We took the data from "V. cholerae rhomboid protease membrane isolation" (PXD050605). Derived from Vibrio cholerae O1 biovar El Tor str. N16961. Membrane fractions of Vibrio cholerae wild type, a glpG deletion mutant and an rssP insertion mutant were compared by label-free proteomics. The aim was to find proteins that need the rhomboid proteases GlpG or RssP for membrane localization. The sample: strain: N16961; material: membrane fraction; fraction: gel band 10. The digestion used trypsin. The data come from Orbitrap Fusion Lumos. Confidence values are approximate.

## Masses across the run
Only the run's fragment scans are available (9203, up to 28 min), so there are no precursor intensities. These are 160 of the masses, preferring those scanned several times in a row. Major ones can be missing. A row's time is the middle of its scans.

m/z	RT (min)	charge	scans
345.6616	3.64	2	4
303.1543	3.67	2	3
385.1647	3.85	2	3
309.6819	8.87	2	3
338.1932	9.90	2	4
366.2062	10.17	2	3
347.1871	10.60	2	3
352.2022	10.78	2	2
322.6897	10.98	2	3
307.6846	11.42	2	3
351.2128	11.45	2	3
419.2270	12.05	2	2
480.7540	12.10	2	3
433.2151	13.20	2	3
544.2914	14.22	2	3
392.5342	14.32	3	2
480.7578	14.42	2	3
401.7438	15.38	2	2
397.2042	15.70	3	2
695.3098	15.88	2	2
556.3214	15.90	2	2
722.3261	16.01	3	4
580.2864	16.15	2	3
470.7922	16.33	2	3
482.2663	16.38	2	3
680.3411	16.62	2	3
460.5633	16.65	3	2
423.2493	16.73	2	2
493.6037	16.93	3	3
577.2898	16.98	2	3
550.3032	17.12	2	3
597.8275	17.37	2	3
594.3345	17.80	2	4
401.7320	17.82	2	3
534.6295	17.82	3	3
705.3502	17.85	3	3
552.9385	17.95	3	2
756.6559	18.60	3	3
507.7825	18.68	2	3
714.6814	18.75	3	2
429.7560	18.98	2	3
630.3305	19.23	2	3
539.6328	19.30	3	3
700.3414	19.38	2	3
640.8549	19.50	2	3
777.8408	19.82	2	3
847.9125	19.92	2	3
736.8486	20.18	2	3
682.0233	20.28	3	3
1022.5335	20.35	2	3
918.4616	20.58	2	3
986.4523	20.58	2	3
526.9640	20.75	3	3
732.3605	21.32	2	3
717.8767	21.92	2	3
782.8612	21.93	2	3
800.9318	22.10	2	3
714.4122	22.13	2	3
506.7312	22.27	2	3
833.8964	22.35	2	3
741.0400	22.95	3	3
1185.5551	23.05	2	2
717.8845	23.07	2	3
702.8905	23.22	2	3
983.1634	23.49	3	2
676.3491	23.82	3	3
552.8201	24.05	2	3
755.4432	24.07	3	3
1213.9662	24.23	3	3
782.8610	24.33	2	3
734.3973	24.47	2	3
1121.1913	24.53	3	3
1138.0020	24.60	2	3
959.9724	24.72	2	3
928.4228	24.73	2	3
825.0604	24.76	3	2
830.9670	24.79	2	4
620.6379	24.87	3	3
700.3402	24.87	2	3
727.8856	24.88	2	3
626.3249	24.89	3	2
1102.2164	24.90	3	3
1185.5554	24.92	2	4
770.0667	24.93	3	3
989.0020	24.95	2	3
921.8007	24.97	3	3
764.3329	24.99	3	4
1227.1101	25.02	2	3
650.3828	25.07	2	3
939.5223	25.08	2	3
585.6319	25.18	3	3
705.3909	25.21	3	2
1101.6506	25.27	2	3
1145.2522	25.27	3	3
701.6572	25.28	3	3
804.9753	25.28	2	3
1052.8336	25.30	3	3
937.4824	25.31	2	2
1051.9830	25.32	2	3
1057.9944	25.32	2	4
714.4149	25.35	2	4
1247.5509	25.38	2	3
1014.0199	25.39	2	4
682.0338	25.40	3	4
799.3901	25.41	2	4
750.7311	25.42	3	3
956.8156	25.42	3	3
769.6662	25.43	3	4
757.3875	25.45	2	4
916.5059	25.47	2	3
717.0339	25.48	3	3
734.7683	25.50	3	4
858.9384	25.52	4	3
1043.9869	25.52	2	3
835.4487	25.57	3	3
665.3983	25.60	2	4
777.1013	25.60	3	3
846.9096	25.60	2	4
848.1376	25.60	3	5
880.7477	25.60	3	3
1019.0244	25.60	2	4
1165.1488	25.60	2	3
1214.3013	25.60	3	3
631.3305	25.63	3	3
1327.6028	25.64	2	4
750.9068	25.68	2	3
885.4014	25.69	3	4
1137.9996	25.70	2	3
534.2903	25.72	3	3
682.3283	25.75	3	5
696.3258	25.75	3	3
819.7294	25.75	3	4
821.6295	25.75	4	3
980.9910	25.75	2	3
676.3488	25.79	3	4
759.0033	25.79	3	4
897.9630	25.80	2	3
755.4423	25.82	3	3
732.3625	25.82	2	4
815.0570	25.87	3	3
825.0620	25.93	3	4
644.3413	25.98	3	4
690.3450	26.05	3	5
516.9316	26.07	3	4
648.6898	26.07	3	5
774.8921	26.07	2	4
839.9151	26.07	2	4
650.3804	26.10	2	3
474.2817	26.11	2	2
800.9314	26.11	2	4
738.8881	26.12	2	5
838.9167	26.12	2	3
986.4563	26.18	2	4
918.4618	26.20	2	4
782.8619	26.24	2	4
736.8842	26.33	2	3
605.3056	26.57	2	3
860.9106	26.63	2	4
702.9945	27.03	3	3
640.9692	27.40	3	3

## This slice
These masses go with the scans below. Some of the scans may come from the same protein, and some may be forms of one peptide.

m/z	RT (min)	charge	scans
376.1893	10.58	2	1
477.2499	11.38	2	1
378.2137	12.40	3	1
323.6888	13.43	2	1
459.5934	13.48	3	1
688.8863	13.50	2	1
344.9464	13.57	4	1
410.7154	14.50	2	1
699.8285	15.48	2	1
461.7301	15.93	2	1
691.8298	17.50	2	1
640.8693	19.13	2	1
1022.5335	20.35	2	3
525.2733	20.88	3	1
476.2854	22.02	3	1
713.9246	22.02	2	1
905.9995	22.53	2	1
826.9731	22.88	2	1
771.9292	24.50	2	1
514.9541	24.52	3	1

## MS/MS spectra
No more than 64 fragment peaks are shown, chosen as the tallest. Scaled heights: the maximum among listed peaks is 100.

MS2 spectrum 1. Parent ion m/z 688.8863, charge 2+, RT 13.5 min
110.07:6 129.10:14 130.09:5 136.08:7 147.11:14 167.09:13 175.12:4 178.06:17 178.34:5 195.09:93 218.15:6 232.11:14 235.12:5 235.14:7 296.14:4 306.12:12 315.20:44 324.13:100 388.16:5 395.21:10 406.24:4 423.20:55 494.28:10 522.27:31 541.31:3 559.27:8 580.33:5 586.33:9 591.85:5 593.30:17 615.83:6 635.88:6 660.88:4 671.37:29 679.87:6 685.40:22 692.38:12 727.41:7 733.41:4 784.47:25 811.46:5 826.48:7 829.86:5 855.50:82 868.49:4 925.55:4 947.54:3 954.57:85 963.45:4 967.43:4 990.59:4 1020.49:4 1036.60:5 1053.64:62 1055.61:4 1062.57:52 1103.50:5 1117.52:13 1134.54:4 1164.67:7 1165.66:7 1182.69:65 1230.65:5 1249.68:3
Proposed peptide: GHEVVAVVRDPAK, probability 99%
From: NAD(P)-binding domain-containing protein (VC_A1054, Q9KKP8)
Assignments:
y1 +K: 147.11
y2 +A: 218.15
y3 +P: 315.20
y5 +RD: 586.33
y6 +V: 685.40
y7 +V: 784.47
y8 +A: 855.50
y9 +V: 954.57
y10 +V: 1053.64
y11 +E: 1182.69
y11^2+: 591.85
b2 +GH: 195.09
b3 +E: 324.13
b4 +V: 423.20
b5 +V: 522.27
b6 +A: 593.30
b7 +V: 692.38
b9 +VR: 947.54
b10 +D: 1062.57
b12 +PA: 1230.65
b12^2+: 615.83
y1-H2O: 129.10
y1-NH3: 130.09
y11-H2O: 1164.67
y11-NH3: 1165.66
b3-H2O: 306.12
a2: 167.09
a3: 296.14
a4: 395.21
immonium H: 110.07

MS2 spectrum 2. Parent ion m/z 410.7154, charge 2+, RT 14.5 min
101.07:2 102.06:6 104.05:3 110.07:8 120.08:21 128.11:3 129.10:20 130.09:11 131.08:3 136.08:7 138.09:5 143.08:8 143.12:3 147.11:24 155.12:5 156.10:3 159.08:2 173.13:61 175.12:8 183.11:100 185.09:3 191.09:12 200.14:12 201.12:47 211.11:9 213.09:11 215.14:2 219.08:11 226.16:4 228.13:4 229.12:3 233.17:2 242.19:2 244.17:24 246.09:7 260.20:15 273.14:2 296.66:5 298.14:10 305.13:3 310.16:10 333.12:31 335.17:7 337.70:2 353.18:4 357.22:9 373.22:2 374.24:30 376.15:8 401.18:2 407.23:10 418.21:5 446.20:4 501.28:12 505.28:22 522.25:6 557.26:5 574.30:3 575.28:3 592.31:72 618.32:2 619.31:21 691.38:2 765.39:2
Proposed peptide: EVSMNIK, probability 99%
From: Small ribosomal subunit protein uS13 (rpsM, Q9KP05)
Assignments:
y1 +K: 147.11
y2 +I: 260.20
y3 +N: 374.24
y4 +M: 505.28
y5 +S: 592.31
y5^2+: 296.66
y6 +V: 691.38
b2 +EV: 229.12
y1-H2O: 129.10
y1-NH3: 130.09
y2-H2O: 242.19
y3-NH3: 357.22
y5-H2O: 574.30
y5-NH3: 575.28
b2-H2O: 211.11
b3-H2O: 298.14
a1: 102.06
a2: 201.12
SMN internal: 333.12
SMNI internal: 446.20
immonium M: 104.05

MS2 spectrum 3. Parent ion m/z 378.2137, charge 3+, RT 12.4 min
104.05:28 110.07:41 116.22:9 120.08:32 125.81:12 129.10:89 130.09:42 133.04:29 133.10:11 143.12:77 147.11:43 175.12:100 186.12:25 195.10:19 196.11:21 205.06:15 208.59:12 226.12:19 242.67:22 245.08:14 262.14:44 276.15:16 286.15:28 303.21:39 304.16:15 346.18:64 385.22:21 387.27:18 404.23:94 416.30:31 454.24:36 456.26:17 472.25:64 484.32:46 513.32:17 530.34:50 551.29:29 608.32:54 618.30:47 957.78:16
Proposed peptide: REVSMNIKR, probability 99%
From: Small ribosomal subunit protein uS13 (rpsM, Q9KP05)
Assignments:
y1 +R: 175.12
y2 +K: 303.21
y3 +I: 416.30
y4 +N: 530.34
b2 +RE: 286.15
b3 +V: 385.22
b4 +S: 472.25
y4-NH3: 513.32
b4-H2O: 454.24
immonium M: 104.05

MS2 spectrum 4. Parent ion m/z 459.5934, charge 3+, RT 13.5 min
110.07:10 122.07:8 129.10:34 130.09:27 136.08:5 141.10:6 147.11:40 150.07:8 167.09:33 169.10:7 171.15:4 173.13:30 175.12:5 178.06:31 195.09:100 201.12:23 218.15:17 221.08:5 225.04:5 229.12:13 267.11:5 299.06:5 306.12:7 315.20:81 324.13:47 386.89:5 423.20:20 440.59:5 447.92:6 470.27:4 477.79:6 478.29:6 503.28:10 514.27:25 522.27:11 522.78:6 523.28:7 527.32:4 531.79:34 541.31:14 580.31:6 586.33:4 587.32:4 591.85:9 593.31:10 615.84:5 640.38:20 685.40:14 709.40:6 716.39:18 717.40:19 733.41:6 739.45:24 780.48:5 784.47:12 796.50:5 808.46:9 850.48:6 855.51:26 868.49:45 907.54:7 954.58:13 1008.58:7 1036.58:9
The same neutral mass as scan 1, in a different charge state and at about the same time. Shared peaks include that scan's y2, y3, y5, y6, y7, y8, y9 and y11^2+.
Proposed peptide: GHEVVAVVRDPAK, probability 99%
From: NAD(P)-binding domain-containing protein (VC_A1054, Q9KKP8)
Assignments:
y1 +K: 147.11
y2 +A: 218.15
y3 +P: 315.20
y5 +RD: 586.33
y6 +V: 685.40
y7 +V: 784.47
y8 +A: 855.51
y9 +V: 954.58
y9^2+: 477.79
y10^2+ +V: 527.32
y11^2+ +E: 591.85
y12^3+ +H: 440.59
b2 +GH: 195.09
b3 +E: 324.13
b4 +V: 423.20
b5 +V: 522.27
b6 +A: 593.31
b10^2+: 531.79
b11^2+ +P: 580.31
b12^2+ +A: 615.84
y1-H2O: 129.10
y1-NH3: 130.09
y2-NH3: 201.12
b3-H2O: 306.12
b10-H2O^2+: 522.78
b10-NH3^2+: 523.28
a2: 167.09
PA-CO internal: 141.10
PA internal: 169.10
EV internal: 229.12
HE internal: 267.11
VVRD internal: 470.27
immonium H: 110.07

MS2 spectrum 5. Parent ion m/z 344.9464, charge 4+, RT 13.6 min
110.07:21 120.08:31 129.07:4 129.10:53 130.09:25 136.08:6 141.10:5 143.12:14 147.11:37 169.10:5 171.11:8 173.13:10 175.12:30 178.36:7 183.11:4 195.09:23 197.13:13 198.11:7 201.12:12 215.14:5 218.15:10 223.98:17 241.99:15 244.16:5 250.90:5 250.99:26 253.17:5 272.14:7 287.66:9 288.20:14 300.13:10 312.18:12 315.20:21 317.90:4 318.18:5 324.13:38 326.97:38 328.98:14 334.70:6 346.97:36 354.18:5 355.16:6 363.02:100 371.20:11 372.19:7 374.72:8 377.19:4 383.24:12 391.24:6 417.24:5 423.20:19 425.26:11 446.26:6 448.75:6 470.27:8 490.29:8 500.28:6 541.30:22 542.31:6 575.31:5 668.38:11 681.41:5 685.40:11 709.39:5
Same neutral mass as scan 1, at another charge and at about the same time. Shared peaks include scan 1's b2, b3, b4, y1, y2, y3 and y6.
Proposed peptide: GHEVVAVVRDPAK, probability 99%
From: NAD(P)-binding domain-containing protein (VC_A1054, Q9KKP8)
Assignments:
y1 +K: 147.11
y2 +A: 218.15
y3 +P: 315.20
y6 +VRD: 685.40
b2 +GH: 195.09
b3 +E: 324.13
b4 +V: 423.20
y1-H2O: 129.10
y1-NH3: 130.09
y2-NH3: 201.12
y6-NH3: 668.38
VRD internal: 371.20
VVRD internal: 470.27
immonium H: 110.07

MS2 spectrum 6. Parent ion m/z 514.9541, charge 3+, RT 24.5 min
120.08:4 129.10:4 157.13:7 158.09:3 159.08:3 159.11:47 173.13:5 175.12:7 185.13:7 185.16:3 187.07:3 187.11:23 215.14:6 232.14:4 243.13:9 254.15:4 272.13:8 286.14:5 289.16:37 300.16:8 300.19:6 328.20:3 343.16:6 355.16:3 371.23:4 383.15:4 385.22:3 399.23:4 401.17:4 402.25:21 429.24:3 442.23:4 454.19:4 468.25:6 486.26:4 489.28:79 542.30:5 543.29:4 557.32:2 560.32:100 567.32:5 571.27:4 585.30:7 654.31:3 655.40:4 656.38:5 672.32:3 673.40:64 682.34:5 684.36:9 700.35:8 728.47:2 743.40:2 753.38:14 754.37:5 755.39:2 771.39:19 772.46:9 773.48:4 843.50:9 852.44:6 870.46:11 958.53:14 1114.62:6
Proposed peptide: SVLEGVDAVIASIGGR, probability 99%
From: NAD(P)-binding domain-containing protein (VC_A1054, Q9KKP8)
Assignments:
y1 +R: 175.12
y2 +G: 232.14
y3 +G: 289.16
y4 +I: 402.25
y5 +S: 489.28
y6 +A: 560.32
y7 +I: 673.40
y8 +V: 772.46
y9 +A: 843.50
y10 +D: 958.53
y12 +GV: 1114.62
b2 +SV: 187.11
b3 +L: 300.19
b4 +E: 429.24
b7 +GVD: 700.35
b8 +A: 771.39
b9 +V: 870.46
y1-NH3: 158.09
y3-NH3: 272.13
y4-NH3: 385.22
y6-H2O: 542.30
y6-NH3: 543.29
y7-NH3: 656.38
y7-H2O^2+: 328.20
b5-H2O: 468.25
b6-H2O: 567.32
b7-H2O: 682.34
b8-H2O: 753.38
b9-H2O: 852.44
a2: 159.11
a8: 743.40
IA-CO internal: 157.13
AS internal: 159.08
IA internal: 185.13
EG internal: 187.07
LE-CO internal: 215.14
LE internal: 243.13
EGV internal: 286.14
LEG internal: 300.16
GVDA internal: 343.16
VIAS internal: 371.23
VLEG internal: 399.23
EGVD internal: 401.17

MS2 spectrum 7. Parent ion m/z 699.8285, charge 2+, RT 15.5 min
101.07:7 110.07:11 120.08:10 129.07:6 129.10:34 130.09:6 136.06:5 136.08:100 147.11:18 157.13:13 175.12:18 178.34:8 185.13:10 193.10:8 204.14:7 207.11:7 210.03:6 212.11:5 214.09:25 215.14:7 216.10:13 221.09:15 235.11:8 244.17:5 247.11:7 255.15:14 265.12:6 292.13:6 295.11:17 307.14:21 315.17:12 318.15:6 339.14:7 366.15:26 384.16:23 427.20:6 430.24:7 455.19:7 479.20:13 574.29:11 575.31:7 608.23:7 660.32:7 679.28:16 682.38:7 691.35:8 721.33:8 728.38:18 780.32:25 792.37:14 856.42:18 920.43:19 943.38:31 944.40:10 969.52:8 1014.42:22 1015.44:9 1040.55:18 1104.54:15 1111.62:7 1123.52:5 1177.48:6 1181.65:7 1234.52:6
Proposed peptide: FM[+15.9949]ALQAM[+15.9949]GSPSAR, probability 99%
From: Pimeloyl-[acyl-carrier protein] methyl ester esterase (bioH, Q9KNL4)
Assignments:
y1 +R: 175.12
y4 +PSA: 430.24
y6 +GS: 574.29
y7 +M[+15.9949]: 721.33
y8 +A: 792.37
y9 +Q: 920.43
y11 +AL: 1104.54
b2 +FM[+15.9949]: 295.11
b3 +A: 366.15
y9-CH4SO: 856.42
y10-CH4SO: 969.52
y11-CH4SO: 1040.55
b6-H2O: 660.32
immonium Q: 101.07
immonium F: 120.08

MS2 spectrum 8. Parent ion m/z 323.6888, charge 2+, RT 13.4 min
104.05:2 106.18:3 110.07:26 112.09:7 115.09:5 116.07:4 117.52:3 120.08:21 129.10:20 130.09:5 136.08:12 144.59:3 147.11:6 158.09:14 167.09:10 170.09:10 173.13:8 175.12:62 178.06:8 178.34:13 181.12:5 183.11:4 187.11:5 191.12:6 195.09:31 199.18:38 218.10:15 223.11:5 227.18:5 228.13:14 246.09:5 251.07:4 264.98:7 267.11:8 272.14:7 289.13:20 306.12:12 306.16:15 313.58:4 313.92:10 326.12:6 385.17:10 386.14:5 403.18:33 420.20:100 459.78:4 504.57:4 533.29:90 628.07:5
Proposed peptide: unidentified

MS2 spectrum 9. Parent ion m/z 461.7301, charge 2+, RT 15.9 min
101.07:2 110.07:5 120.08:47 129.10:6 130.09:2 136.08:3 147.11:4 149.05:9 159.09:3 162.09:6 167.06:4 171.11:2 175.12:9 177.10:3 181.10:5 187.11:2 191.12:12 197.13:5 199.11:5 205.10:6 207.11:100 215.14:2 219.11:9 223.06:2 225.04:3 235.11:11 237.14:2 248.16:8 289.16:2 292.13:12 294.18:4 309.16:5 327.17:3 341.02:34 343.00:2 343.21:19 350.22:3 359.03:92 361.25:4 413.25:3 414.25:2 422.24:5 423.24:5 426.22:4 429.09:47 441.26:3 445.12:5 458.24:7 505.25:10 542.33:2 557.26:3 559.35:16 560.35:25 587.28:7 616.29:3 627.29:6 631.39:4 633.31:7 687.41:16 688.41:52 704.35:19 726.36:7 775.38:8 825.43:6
Proposed peptide: FAAQGSWR, probability 99%
From: Pimeloyl-[acyl-carrier protein] methyl ester esterase (bioH, Q9KNL4)
Assignments:
y1 +R: 175.12
y4 +GSW: 505.25
y5 +Q: 633.31
y6 +A: 704.35
y7 +A: 775.38
b2 +FA: 219.11
y5-NH3: 616.29
a2: 191.12
immonium Q: 101.07
immonium F: 120.08
immonium W: 159.09

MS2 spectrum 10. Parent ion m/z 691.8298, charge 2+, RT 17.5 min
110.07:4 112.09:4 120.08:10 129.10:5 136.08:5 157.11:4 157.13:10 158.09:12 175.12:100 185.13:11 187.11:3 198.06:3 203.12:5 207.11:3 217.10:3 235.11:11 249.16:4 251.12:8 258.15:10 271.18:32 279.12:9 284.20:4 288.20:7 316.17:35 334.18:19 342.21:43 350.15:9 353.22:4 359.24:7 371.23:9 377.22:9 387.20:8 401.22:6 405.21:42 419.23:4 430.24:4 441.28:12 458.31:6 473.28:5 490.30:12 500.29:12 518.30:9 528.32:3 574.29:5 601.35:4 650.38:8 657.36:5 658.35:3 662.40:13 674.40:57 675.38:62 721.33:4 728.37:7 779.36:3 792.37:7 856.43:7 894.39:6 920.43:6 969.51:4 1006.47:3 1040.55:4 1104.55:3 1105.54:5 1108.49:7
Against scan 7, this peptide measures about 16.00 Da lighter. The peaks in common include that scan's y1, y4, y6, y7, y8, y9 and y11. Moved by the same mass: that scan's b2 to 279.12, b3 to 350.15.
Proposed peptide: FMALQAM[+15.9949]GSPSAR, probability 99%
From: Pimeloyl-[acyl-carrier protein] methyl ester esterase (bioH, Q9KNL4)
Assignments:
y1 +R: 175.12
y4 +PSA: 430.24
y6 +GS: 574.29
y7 +M[+15.9949]: 721.33
y8 +A: 792.37
y9 +Q: 920.43
y11 +AL: 1104.55
b2 +FM: 279.12
b3 +A: 350.15
y1-H2O: 157.11
y1-NH3: 158.09
y3-NH3: 316.17
y8-CH4SO: 728.37
y9-CH4SO: 856.43
y10-CH4SO: 969.51
y11-CH4SO: 1040.55
a2: 251.12
immonium R-NH3: 112.09
immonium F: 120.08

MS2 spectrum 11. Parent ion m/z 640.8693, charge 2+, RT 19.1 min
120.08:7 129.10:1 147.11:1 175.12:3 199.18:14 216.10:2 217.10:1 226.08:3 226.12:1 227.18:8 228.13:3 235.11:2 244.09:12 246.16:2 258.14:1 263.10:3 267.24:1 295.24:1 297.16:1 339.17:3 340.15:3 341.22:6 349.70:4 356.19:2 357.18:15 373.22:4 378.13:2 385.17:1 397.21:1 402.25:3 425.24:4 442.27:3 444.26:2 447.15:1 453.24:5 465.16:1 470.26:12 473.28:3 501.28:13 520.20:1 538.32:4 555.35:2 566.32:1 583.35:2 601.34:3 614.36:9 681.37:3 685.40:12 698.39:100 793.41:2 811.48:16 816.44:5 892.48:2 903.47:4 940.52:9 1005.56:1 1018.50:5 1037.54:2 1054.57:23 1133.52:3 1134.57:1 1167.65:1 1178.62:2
Proposed peptide: LLNELPQAGVAR, probability 99%
From: NAD(P)-binding domain-containing protein (VC_A1054, Q9KKP8)
Assignments:
y1 +R: 175.12
y2 +A: 246.16
y4 +GV: 402.25
y5 +A: 473.28
y6 +Q: 601.34
y7 +P: 698.39
y7^2+: 349.70
y8 +L: 811.48
y9 +E: 940.52
y10 +N: 1054.57
y11 +L: 1167.65
b2 +LL: 227.18
b3 +N: 341.22
b4 +E: 470.26
b5 +L: 583.35
y7-NH3: 681.37
y10-NH3: 1037.54
b4-NH3: 453.24
b5-NH3: 566.32
a2: 199.18
a4: 442.27
a5: 555.35
NE-CO internal: 216.10
NE-H2O internal: 226.08
PQ internal: 226.12
LN internal: 228.13
NE internal: 244.09
PQA internal: 297.16
LNE-H2O internal: 339.17
LNE internal: 357.18
Another precursor seems to contribute: FDDSMALGAPTR (2+), giving b2 263.10, y3 373.22, b3 378.13, y4 444.26, b4 465.16, y5 501.28, y6 614.36, y7 685.40, y8 816.44, y9 903.47, y10 1018.50, y11 1133.52

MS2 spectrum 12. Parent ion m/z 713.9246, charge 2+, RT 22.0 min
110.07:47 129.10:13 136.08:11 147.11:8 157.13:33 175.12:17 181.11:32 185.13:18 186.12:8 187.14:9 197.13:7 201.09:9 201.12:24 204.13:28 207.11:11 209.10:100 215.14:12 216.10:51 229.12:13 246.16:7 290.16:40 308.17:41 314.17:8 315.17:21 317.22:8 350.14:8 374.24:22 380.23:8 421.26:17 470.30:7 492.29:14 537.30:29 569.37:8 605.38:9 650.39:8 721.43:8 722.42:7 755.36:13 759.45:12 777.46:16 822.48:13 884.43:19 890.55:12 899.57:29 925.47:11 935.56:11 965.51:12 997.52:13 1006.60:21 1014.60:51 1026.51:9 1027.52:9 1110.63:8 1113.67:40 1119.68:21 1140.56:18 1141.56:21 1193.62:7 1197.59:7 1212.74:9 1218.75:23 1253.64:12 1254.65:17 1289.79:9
Proposed peptide: HAVIALTAIYGIGK, probability 99%
From: Small ribosomal subunit protein uS13 (rpsM, Q9KP05)
Assignments:
y1 +K: 147.11
y2 +G: 204.13
y3 +I: 317.22
y4 +G: 374.24
y5 +Y: 537.30
y6 +I: 650.39
y7 +A: 721.43
y8 +T: 822.48
y9 +L: 935.56
y10 +A: 1006.60
y11 +I: 1119.68
y12 +V: 1218.75
y13 +A: 1289.79
b2 +HA: 209.10
b3 +V: 308.17
b4 +I: 421.26
b5 +A: 492.29
b6 +L: 605.38
b8 +TA: 777.46
b9 +I: 890.55
b11 +YG: 1110.63
y1-H2O: 129.10
y2-H2O: 186.12
b3-H2O: 290.16
b8-H2O: 759.45
b8-H2O^2+: 380.23
a2: 181.11
LT-CO internal: 187.14
LT-H2O internal: 197.13
LT internal: 215.14
immonium H: 110.07
immonium Y: 136.08
Another precursor seems to contribute: ALEEAGVTIINTGIGWHEAR (3+), giving y1 175.12, b2 185.13, y2 246.16, b3 314.17, y6 755.36, y8 925.47, y9 1026.51, y10 1140.56, y11 1253.64

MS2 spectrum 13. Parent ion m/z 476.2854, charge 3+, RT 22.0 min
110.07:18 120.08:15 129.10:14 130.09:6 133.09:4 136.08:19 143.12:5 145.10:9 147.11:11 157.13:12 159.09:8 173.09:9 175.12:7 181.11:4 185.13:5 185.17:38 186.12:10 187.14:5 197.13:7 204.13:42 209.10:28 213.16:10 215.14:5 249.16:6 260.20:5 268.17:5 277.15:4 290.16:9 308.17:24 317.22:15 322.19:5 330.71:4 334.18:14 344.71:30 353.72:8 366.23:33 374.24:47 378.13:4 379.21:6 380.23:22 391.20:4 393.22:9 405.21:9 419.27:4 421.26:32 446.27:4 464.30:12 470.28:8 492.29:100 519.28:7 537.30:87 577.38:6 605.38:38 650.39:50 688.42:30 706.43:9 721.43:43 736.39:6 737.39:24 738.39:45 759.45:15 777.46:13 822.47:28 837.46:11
The same neutral mass as scan 12, in a different charge state and at about the same time. The peaks in common include scan 12's y1, y2, y3, y4, y5, y6, y7 and y8.
Proposed peptide: HAVIALTAIYGIGK, probability 99%
From: Small ribosomal subunit protein uS13 (rpsM, Q9KP05)
Assignments:
y1 +K: 147.11
y2 +G: 204.13
y3 +I: 317.22
y4 +G: 374.24
y5 +Y: 537.30
y6 +I: 650.39
y7 +A: 721.43
y8 +T: 822.47
b2 +HA: 209.10
b3 +V: 308.17
b4 +I: 421.26
b5 +A: 492.29
b6 +L: 605.38
b7 +T: 706.43
b7^2+: 353.72
b8 +A: 777.46
y1-H2O: 129.10
y1-NH3: 130.09
y2-H2O: 186.12
b3-H2O: 290.16
b7-H2O: 688.42
b7-H2O^2+: 344.71
b8-H2O: 759.45
b8-H2O^2+: 380.23
a2: 181.11
a5: 464.30
a6: 577.38
p-H2O^3+: 470.28
TA-CO internal: 145.10
IA-CO internal: 157.13
TA internal: 173.09
IA internal: 185.13
VI-CO internal: 185.17
LT-CO internal: 187.14
LT-H2O internal: 197.13
VI internal: 213.16
LT internal: 215.14
IY-CO internal: 249.16
IY internal: 277.15
IYG internal: 334.18
YGIG internal: 391.20
AIYG internal: 405.21
immonium H: 110.07
immonium Y: 136.08

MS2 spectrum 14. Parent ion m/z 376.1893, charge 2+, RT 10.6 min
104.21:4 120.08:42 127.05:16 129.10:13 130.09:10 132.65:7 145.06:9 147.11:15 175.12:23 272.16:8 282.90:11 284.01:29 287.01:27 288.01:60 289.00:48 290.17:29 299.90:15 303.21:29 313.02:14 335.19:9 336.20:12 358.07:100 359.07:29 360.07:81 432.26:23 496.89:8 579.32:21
Proposed peptide: unidentified

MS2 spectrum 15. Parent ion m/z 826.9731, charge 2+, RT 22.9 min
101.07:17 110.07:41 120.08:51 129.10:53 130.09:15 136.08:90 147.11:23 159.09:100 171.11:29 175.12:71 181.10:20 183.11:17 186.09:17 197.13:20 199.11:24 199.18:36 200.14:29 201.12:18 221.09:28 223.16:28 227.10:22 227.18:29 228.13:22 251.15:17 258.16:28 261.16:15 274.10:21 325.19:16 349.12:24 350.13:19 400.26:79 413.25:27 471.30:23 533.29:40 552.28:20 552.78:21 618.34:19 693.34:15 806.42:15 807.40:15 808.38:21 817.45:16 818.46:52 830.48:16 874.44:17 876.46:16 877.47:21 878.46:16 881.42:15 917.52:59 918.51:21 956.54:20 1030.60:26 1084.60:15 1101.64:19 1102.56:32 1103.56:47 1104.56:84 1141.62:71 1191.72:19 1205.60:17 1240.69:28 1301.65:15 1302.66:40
Proposed peptide: LLWVGGAGSLEVAPGVK, probability 99%
From: NAD(P)-binding domain-containing protein (VC_A1054, Q9KKP8)
Assignments:
y1 +K: 147.11
y4 +PGV: 400.26
y5 +A: 471.30
y10: 956.54
y12 +GA: 1084.60
y13 +G: 1141.62
y14 +V: 1240.69
b2 +LL: 227.18
b3 +W: 413.25
y1-H2O: 129.10
y1-NH3: 130.09
a2: 199.18
p-NH3^2+: 818.46
GGA internal: 186.09
VAPG internal: 325.19
immonium W: 159.09

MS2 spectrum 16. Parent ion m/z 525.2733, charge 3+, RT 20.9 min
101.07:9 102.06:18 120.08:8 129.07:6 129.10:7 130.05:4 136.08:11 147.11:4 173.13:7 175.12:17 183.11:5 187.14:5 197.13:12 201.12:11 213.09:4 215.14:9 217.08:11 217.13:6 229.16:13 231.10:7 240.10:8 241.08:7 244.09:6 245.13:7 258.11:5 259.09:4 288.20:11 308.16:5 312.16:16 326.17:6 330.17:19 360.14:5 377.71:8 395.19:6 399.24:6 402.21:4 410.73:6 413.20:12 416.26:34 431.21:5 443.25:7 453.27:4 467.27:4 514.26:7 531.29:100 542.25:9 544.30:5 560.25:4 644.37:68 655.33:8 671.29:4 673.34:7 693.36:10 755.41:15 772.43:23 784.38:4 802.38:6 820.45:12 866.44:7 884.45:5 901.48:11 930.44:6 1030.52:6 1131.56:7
Proposed peptide: ISELTEEQIDQLR, probability 99%
From: Small ribosomal subunit protein uS13 (rpsM, Q9KP05)
Assignments:
y1 +R: 175.12
y2 +L: 288.20
y3 +Q: 416.26
y4 +D: 531.29
y5 +I: 644.37
y6 +Q: 772.43
y7 +E: 901.48
y8 +E: 1030.52
y9 +T: 1131.56
b2 +IS: 201.12
b3 +E: 330.17
b4 +L: 443.25
b5 +T: 544.30
b6 +E: 673.34
b7 +E: 802.38
b8 +Q: 930.44
y3-NH3: 399.24
y4-NH3: 514.26
y6-NH3: 755.41
y6-H2O^2+: 377.71
y7-NH3: 884.45
b2-H2O: 183.11
b3-H2O: 312.16
b6-H2O: 655.33
b7-H2O: 784.38
a2: 173.13
LT-CO internal: 187.14
LT-H2O internal: 197.13
TE-H2O internal: 213.09
LT internal: 215.14
SE internal: 217.08
TE internal: 231.10
EQ-H2O internal: 240.10
EE-H2O internal: 241.08
DQ internal: 244.09
EQ internal: 258.11
EE internal: 259.09
TEE internal: 360.14
SELT internal: 431.21
immonium Q: 101.07
immonium E: 102.06

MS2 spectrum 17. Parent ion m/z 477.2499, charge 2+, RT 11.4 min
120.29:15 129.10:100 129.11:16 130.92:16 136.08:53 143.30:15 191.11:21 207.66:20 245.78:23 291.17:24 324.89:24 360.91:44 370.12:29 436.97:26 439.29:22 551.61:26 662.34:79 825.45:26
Proposed peptide: KYVDEATK, probability 60%
From: Phage tail fibre protein N-terminal domain-containing protein (EYB64_16335, A0A7Z7YC39), if the peptide is right
Assignments:
y6: 662.34
y1-H2O: 129.10
immonium Y: 136.08

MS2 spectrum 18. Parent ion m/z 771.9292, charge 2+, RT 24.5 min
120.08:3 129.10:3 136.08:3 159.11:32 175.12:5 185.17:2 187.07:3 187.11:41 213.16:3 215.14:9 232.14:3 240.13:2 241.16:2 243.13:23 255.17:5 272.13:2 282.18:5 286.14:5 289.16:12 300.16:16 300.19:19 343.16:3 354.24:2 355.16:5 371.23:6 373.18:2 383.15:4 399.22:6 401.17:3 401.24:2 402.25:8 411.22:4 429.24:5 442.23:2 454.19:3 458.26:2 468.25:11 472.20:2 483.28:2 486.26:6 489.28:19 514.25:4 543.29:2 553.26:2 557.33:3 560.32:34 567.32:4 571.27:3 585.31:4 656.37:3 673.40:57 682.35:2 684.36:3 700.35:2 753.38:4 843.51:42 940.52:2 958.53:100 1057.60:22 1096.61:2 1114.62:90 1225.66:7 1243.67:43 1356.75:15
The same neutral mass as scan 6, at another charge and at about the same time. Shared peaks include that scan's y3, y4, y5, y6, y7, y9, y10 and y12.
Proposed peptide: SVLEGVDAVIASIGGR, probability 99%
From: NAD(P)-binding domain-containing protein (VC_A1054, Q9KKP8)
Assignments:
y1 +R: 175.12
y2 +G: 232.14
y3 +G: 289.16
y4 +I: 402.25
y5 +S: 489.28
y6 +A: 560.32
y7 +I: 673.40
y9 +AV: 843.51
y10 +D: 958.53
y11 +V: 1057.60
y12 +G: 1114.62
y13 +E: 1243.67
y14 +L: 1356.75
b2 +SV: 187.11
b3 +L: 300.19
b4 +E: 429.24
b5 +G: 486.26
b7 +VD: 700.35
y6-NH3: 543.29
y7-NH3: 656.37
y10-H2O: 940.52
y12-H2O: 1096.61
y13-H2O: 1225.66
b3-H2O: 282.18
b4-H2O: 411.22
b5-H2O: 468.25
b6-H2O: 567.32
b7-H2O: 682.35
b8-H2O: 753.38
a2: 159.11
a4: 401.24
a5: 458.26
VL-CO internal: 185.17
EG internal: 187.07
VL internal: 213.16
LE-CO internal: 215.14
LE internal: 243.13
EGV internal: 286.14
LEG internal: 300.16
GVDA internal: 343.16
VIAS internal: 371.23
VLEG internal: 399.22
EGVD internal: 401.17

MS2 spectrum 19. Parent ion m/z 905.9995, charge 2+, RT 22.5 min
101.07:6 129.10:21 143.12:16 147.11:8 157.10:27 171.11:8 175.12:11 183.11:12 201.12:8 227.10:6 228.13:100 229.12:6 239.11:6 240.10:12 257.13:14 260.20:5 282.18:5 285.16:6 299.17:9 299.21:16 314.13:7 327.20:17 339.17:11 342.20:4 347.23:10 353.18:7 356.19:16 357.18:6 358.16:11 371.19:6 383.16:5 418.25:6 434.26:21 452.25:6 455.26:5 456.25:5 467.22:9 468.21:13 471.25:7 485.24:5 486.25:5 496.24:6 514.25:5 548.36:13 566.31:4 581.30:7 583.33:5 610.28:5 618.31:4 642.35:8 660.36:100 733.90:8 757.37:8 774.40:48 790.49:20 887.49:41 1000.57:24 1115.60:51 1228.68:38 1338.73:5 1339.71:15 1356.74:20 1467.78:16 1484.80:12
Proposed peptide: GVAVQQLDILNPESSLK, probability 99%
From: NAD(P)-binding domain-containing protein (VC_A1054, Q9KKP8)
Assignments:
y1 +K: 147.11
y2 +L: 260.20
y3 +S: 347.23
y4 +S: 434.26
y6 +PE: 660.36
y7 +N: 774.40
y8 +L: 887.49
y9 +I: 1000.57
y10 +D: 1115.60
y11 +L: 1228.68
y12 +Q: 1356.74
y13 +Q: 1484.80
b2 +GV: 157.10
b3 +A: 228.13
b4 +V: 327.20
b5 +Q: 455.26
y6-H2O: 642.35
y7-NH3: 757.37
y12-H2O: 1338.73
y12-NH3: 1339.71
y13-NH3: 1467.78
y13-H2O^2+: 733.90
a2: 129.10
a4: 299.21
VA-CO internal: 143.12
VA internal: 171.11
SL-H2O internal: 183.11
SL internal: 201.12
PE internal: 227.10
LD internal: 229.12
QQ internal: 257.13
AVQ internal: 299.17
PES internal: 314.13
LDI internal: 342.20
VQQ internal: 356.19
QLD internal: 357.18
DILN internal: 456.25
QQLD internal: 485.24
PESSL internal: 514.25
immonium Q: 101.07

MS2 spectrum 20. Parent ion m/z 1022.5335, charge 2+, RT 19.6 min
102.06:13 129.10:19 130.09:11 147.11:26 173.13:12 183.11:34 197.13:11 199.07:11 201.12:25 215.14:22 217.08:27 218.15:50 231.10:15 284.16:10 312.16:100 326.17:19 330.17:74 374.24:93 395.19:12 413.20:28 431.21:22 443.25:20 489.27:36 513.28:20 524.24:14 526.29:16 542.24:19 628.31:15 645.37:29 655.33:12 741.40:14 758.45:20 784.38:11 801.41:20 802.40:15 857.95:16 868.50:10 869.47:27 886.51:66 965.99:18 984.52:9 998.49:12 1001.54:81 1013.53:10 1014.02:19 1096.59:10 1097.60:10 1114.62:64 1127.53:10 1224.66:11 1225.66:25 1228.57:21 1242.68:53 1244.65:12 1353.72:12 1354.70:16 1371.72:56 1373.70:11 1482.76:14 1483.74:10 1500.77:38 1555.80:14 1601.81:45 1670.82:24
Compared with scan 16, this peptide measures about 470.25 Da heavier. Recurring here: scan 16's b2, b3 and b4. Shifted by that mass: scan 16's y1 to 645.37 (y6 here), y2 to 758.45 (y7 here), y3 to 886.51 (y8 here), y4 to 1001.54 (y9 here), y5 to 1114.62 (y10 here).
Proposed peptide: ISELTEEQIDQLRDGVAK, probability 99%
From: Small ribosomal subunit protein uS13 (rpsM, Q9KP05)
Assignments:
y1 +K: 147.11
y2 +A: 218.15
y4 +GV: 374.24
y5 +D: 489.27
y6 +R: 645.37
y7 +L: 758.45
y8 +Q: 886.51
y9 +D: 1001.54
y10 +I: 1114.62
y11 +Q: 1242.68
y12 +E: 1371.72
y13 +E: 1500.77
y14 +T: 1601.81
y14^2+: 801.41
y15^2+ +L: 857.95
y17^2+ +SE: 965.99
b2 +IS: 201.12
b3 +E: 330.17
b4 +L: 443.25
b13: 1555.80
b14 +D: 1670.82
y1-H2O: 129.10
y1-NH3: 130.09
y8-H2O: 868.50
y9-NH3: 984.52
y10-NH3: 1097.60
y11-H2O: 1224.66
y11-NH3: 1225.66
y12-H2O: 1353.72
y12-NH3: 1354.70
y13-H2O: 1482.76
y13-NH3: 1483.74
b2-H2O: 183.11
b3-H2O: 312.16
b5-H2O: 526.29
b6-H2O: 655.33
a2: 173.13
p-H2O^2+: 1013.53
p-NH3^2+: 1014.02
LT-H2O internal: 197.13
SE-H2O internal: 199.07
LT internal: 215.14
SE internal: 217.08
TE internal: 231.10
SELT internal: 431.21
DQLR internal: 513.28
immonium E: 102.06

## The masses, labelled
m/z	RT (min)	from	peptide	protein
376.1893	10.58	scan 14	unknown	-
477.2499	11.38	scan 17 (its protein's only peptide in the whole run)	KYVDEATK (uncertain)	Phage tail fibre protein N-terminal domain-containing protein (A0A7Z7YC39), if the peptide is right (rests on one peptide)
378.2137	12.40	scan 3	REVSMNIKR	rpsM
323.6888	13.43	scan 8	unknown	-
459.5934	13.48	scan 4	GHEVVAVVRDPAK	NAD(P)-binding domain-containing protein (Q9KKP8)
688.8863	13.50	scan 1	GHEVVAVVRDPAK	NAD(P)-binding domain-containing protein (Q9KKP8)
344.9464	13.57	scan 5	GHEVVAVVRDPAK	NAD(P)-binding domain-containing protein (Q9KKP8)
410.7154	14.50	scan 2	EVSMNIK	rpsM
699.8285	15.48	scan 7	FM[+15.9949]ALQAM[+15.9949]GSPSAR	bioH
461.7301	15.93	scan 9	FAAQGSWR	bioH
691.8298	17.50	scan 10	FMALQAM[+15.9949]GSPSAR	bioH
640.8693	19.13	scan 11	LLNELPQAGVAR	NAD(P)-binding domain-containing protein (Q9KKP8)
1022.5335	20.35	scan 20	ISELTEEQIDQLRDGVAK	rpsM
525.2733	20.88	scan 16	ISELTEEQIDQLR	rpsM
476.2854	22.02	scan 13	HAVIALTAIYGIGK	rpsM
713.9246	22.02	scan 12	HAVIALTAIYGIGK	rpsM
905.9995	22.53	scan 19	GVAVQQLDILNPESSLK	NAD(P)-binding domain-containing protein (Q9KKP8)
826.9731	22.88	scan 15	LLWVGGAGSLEVAPGVK	NAD(P)-binding domain-containing protein (Q9KKP8)
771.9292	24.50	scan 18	SVLEGVDAVIASIGGR	NAD(P)-binding domain-containing protein (Q9KKP8)
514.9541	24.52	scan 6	SVLEGVDAVIASIGGR	NAD(P)-binding domain-containing protein (Q9KKP8)

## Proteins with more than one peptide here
- Scans 1, 4, 5, 6, 11, 15, 18 and 19: 5 peptides of NAD(P)-binding domain-containing protein (VC_A1054, Q9KKP8). These scans cover residues 24-36, 41-73 and 88-116 of its 212 residues.
- Scans 2, 3, 12, 13, 16 and 20: 5 peptides of Small ribosomal subunit protein uS13 (rpsM, Q9KP05). These scans cover residues 14-27, 45-62 and 71-79 of its 118 residues.
- Scans 7, 9 and 10: 2 peptides of Pimeloyl-[acyl-carrier protein] methyl ester esterase (bioH, Q9KNL4). These scans cover residues 111-118 and 143-155 of its 255 residues.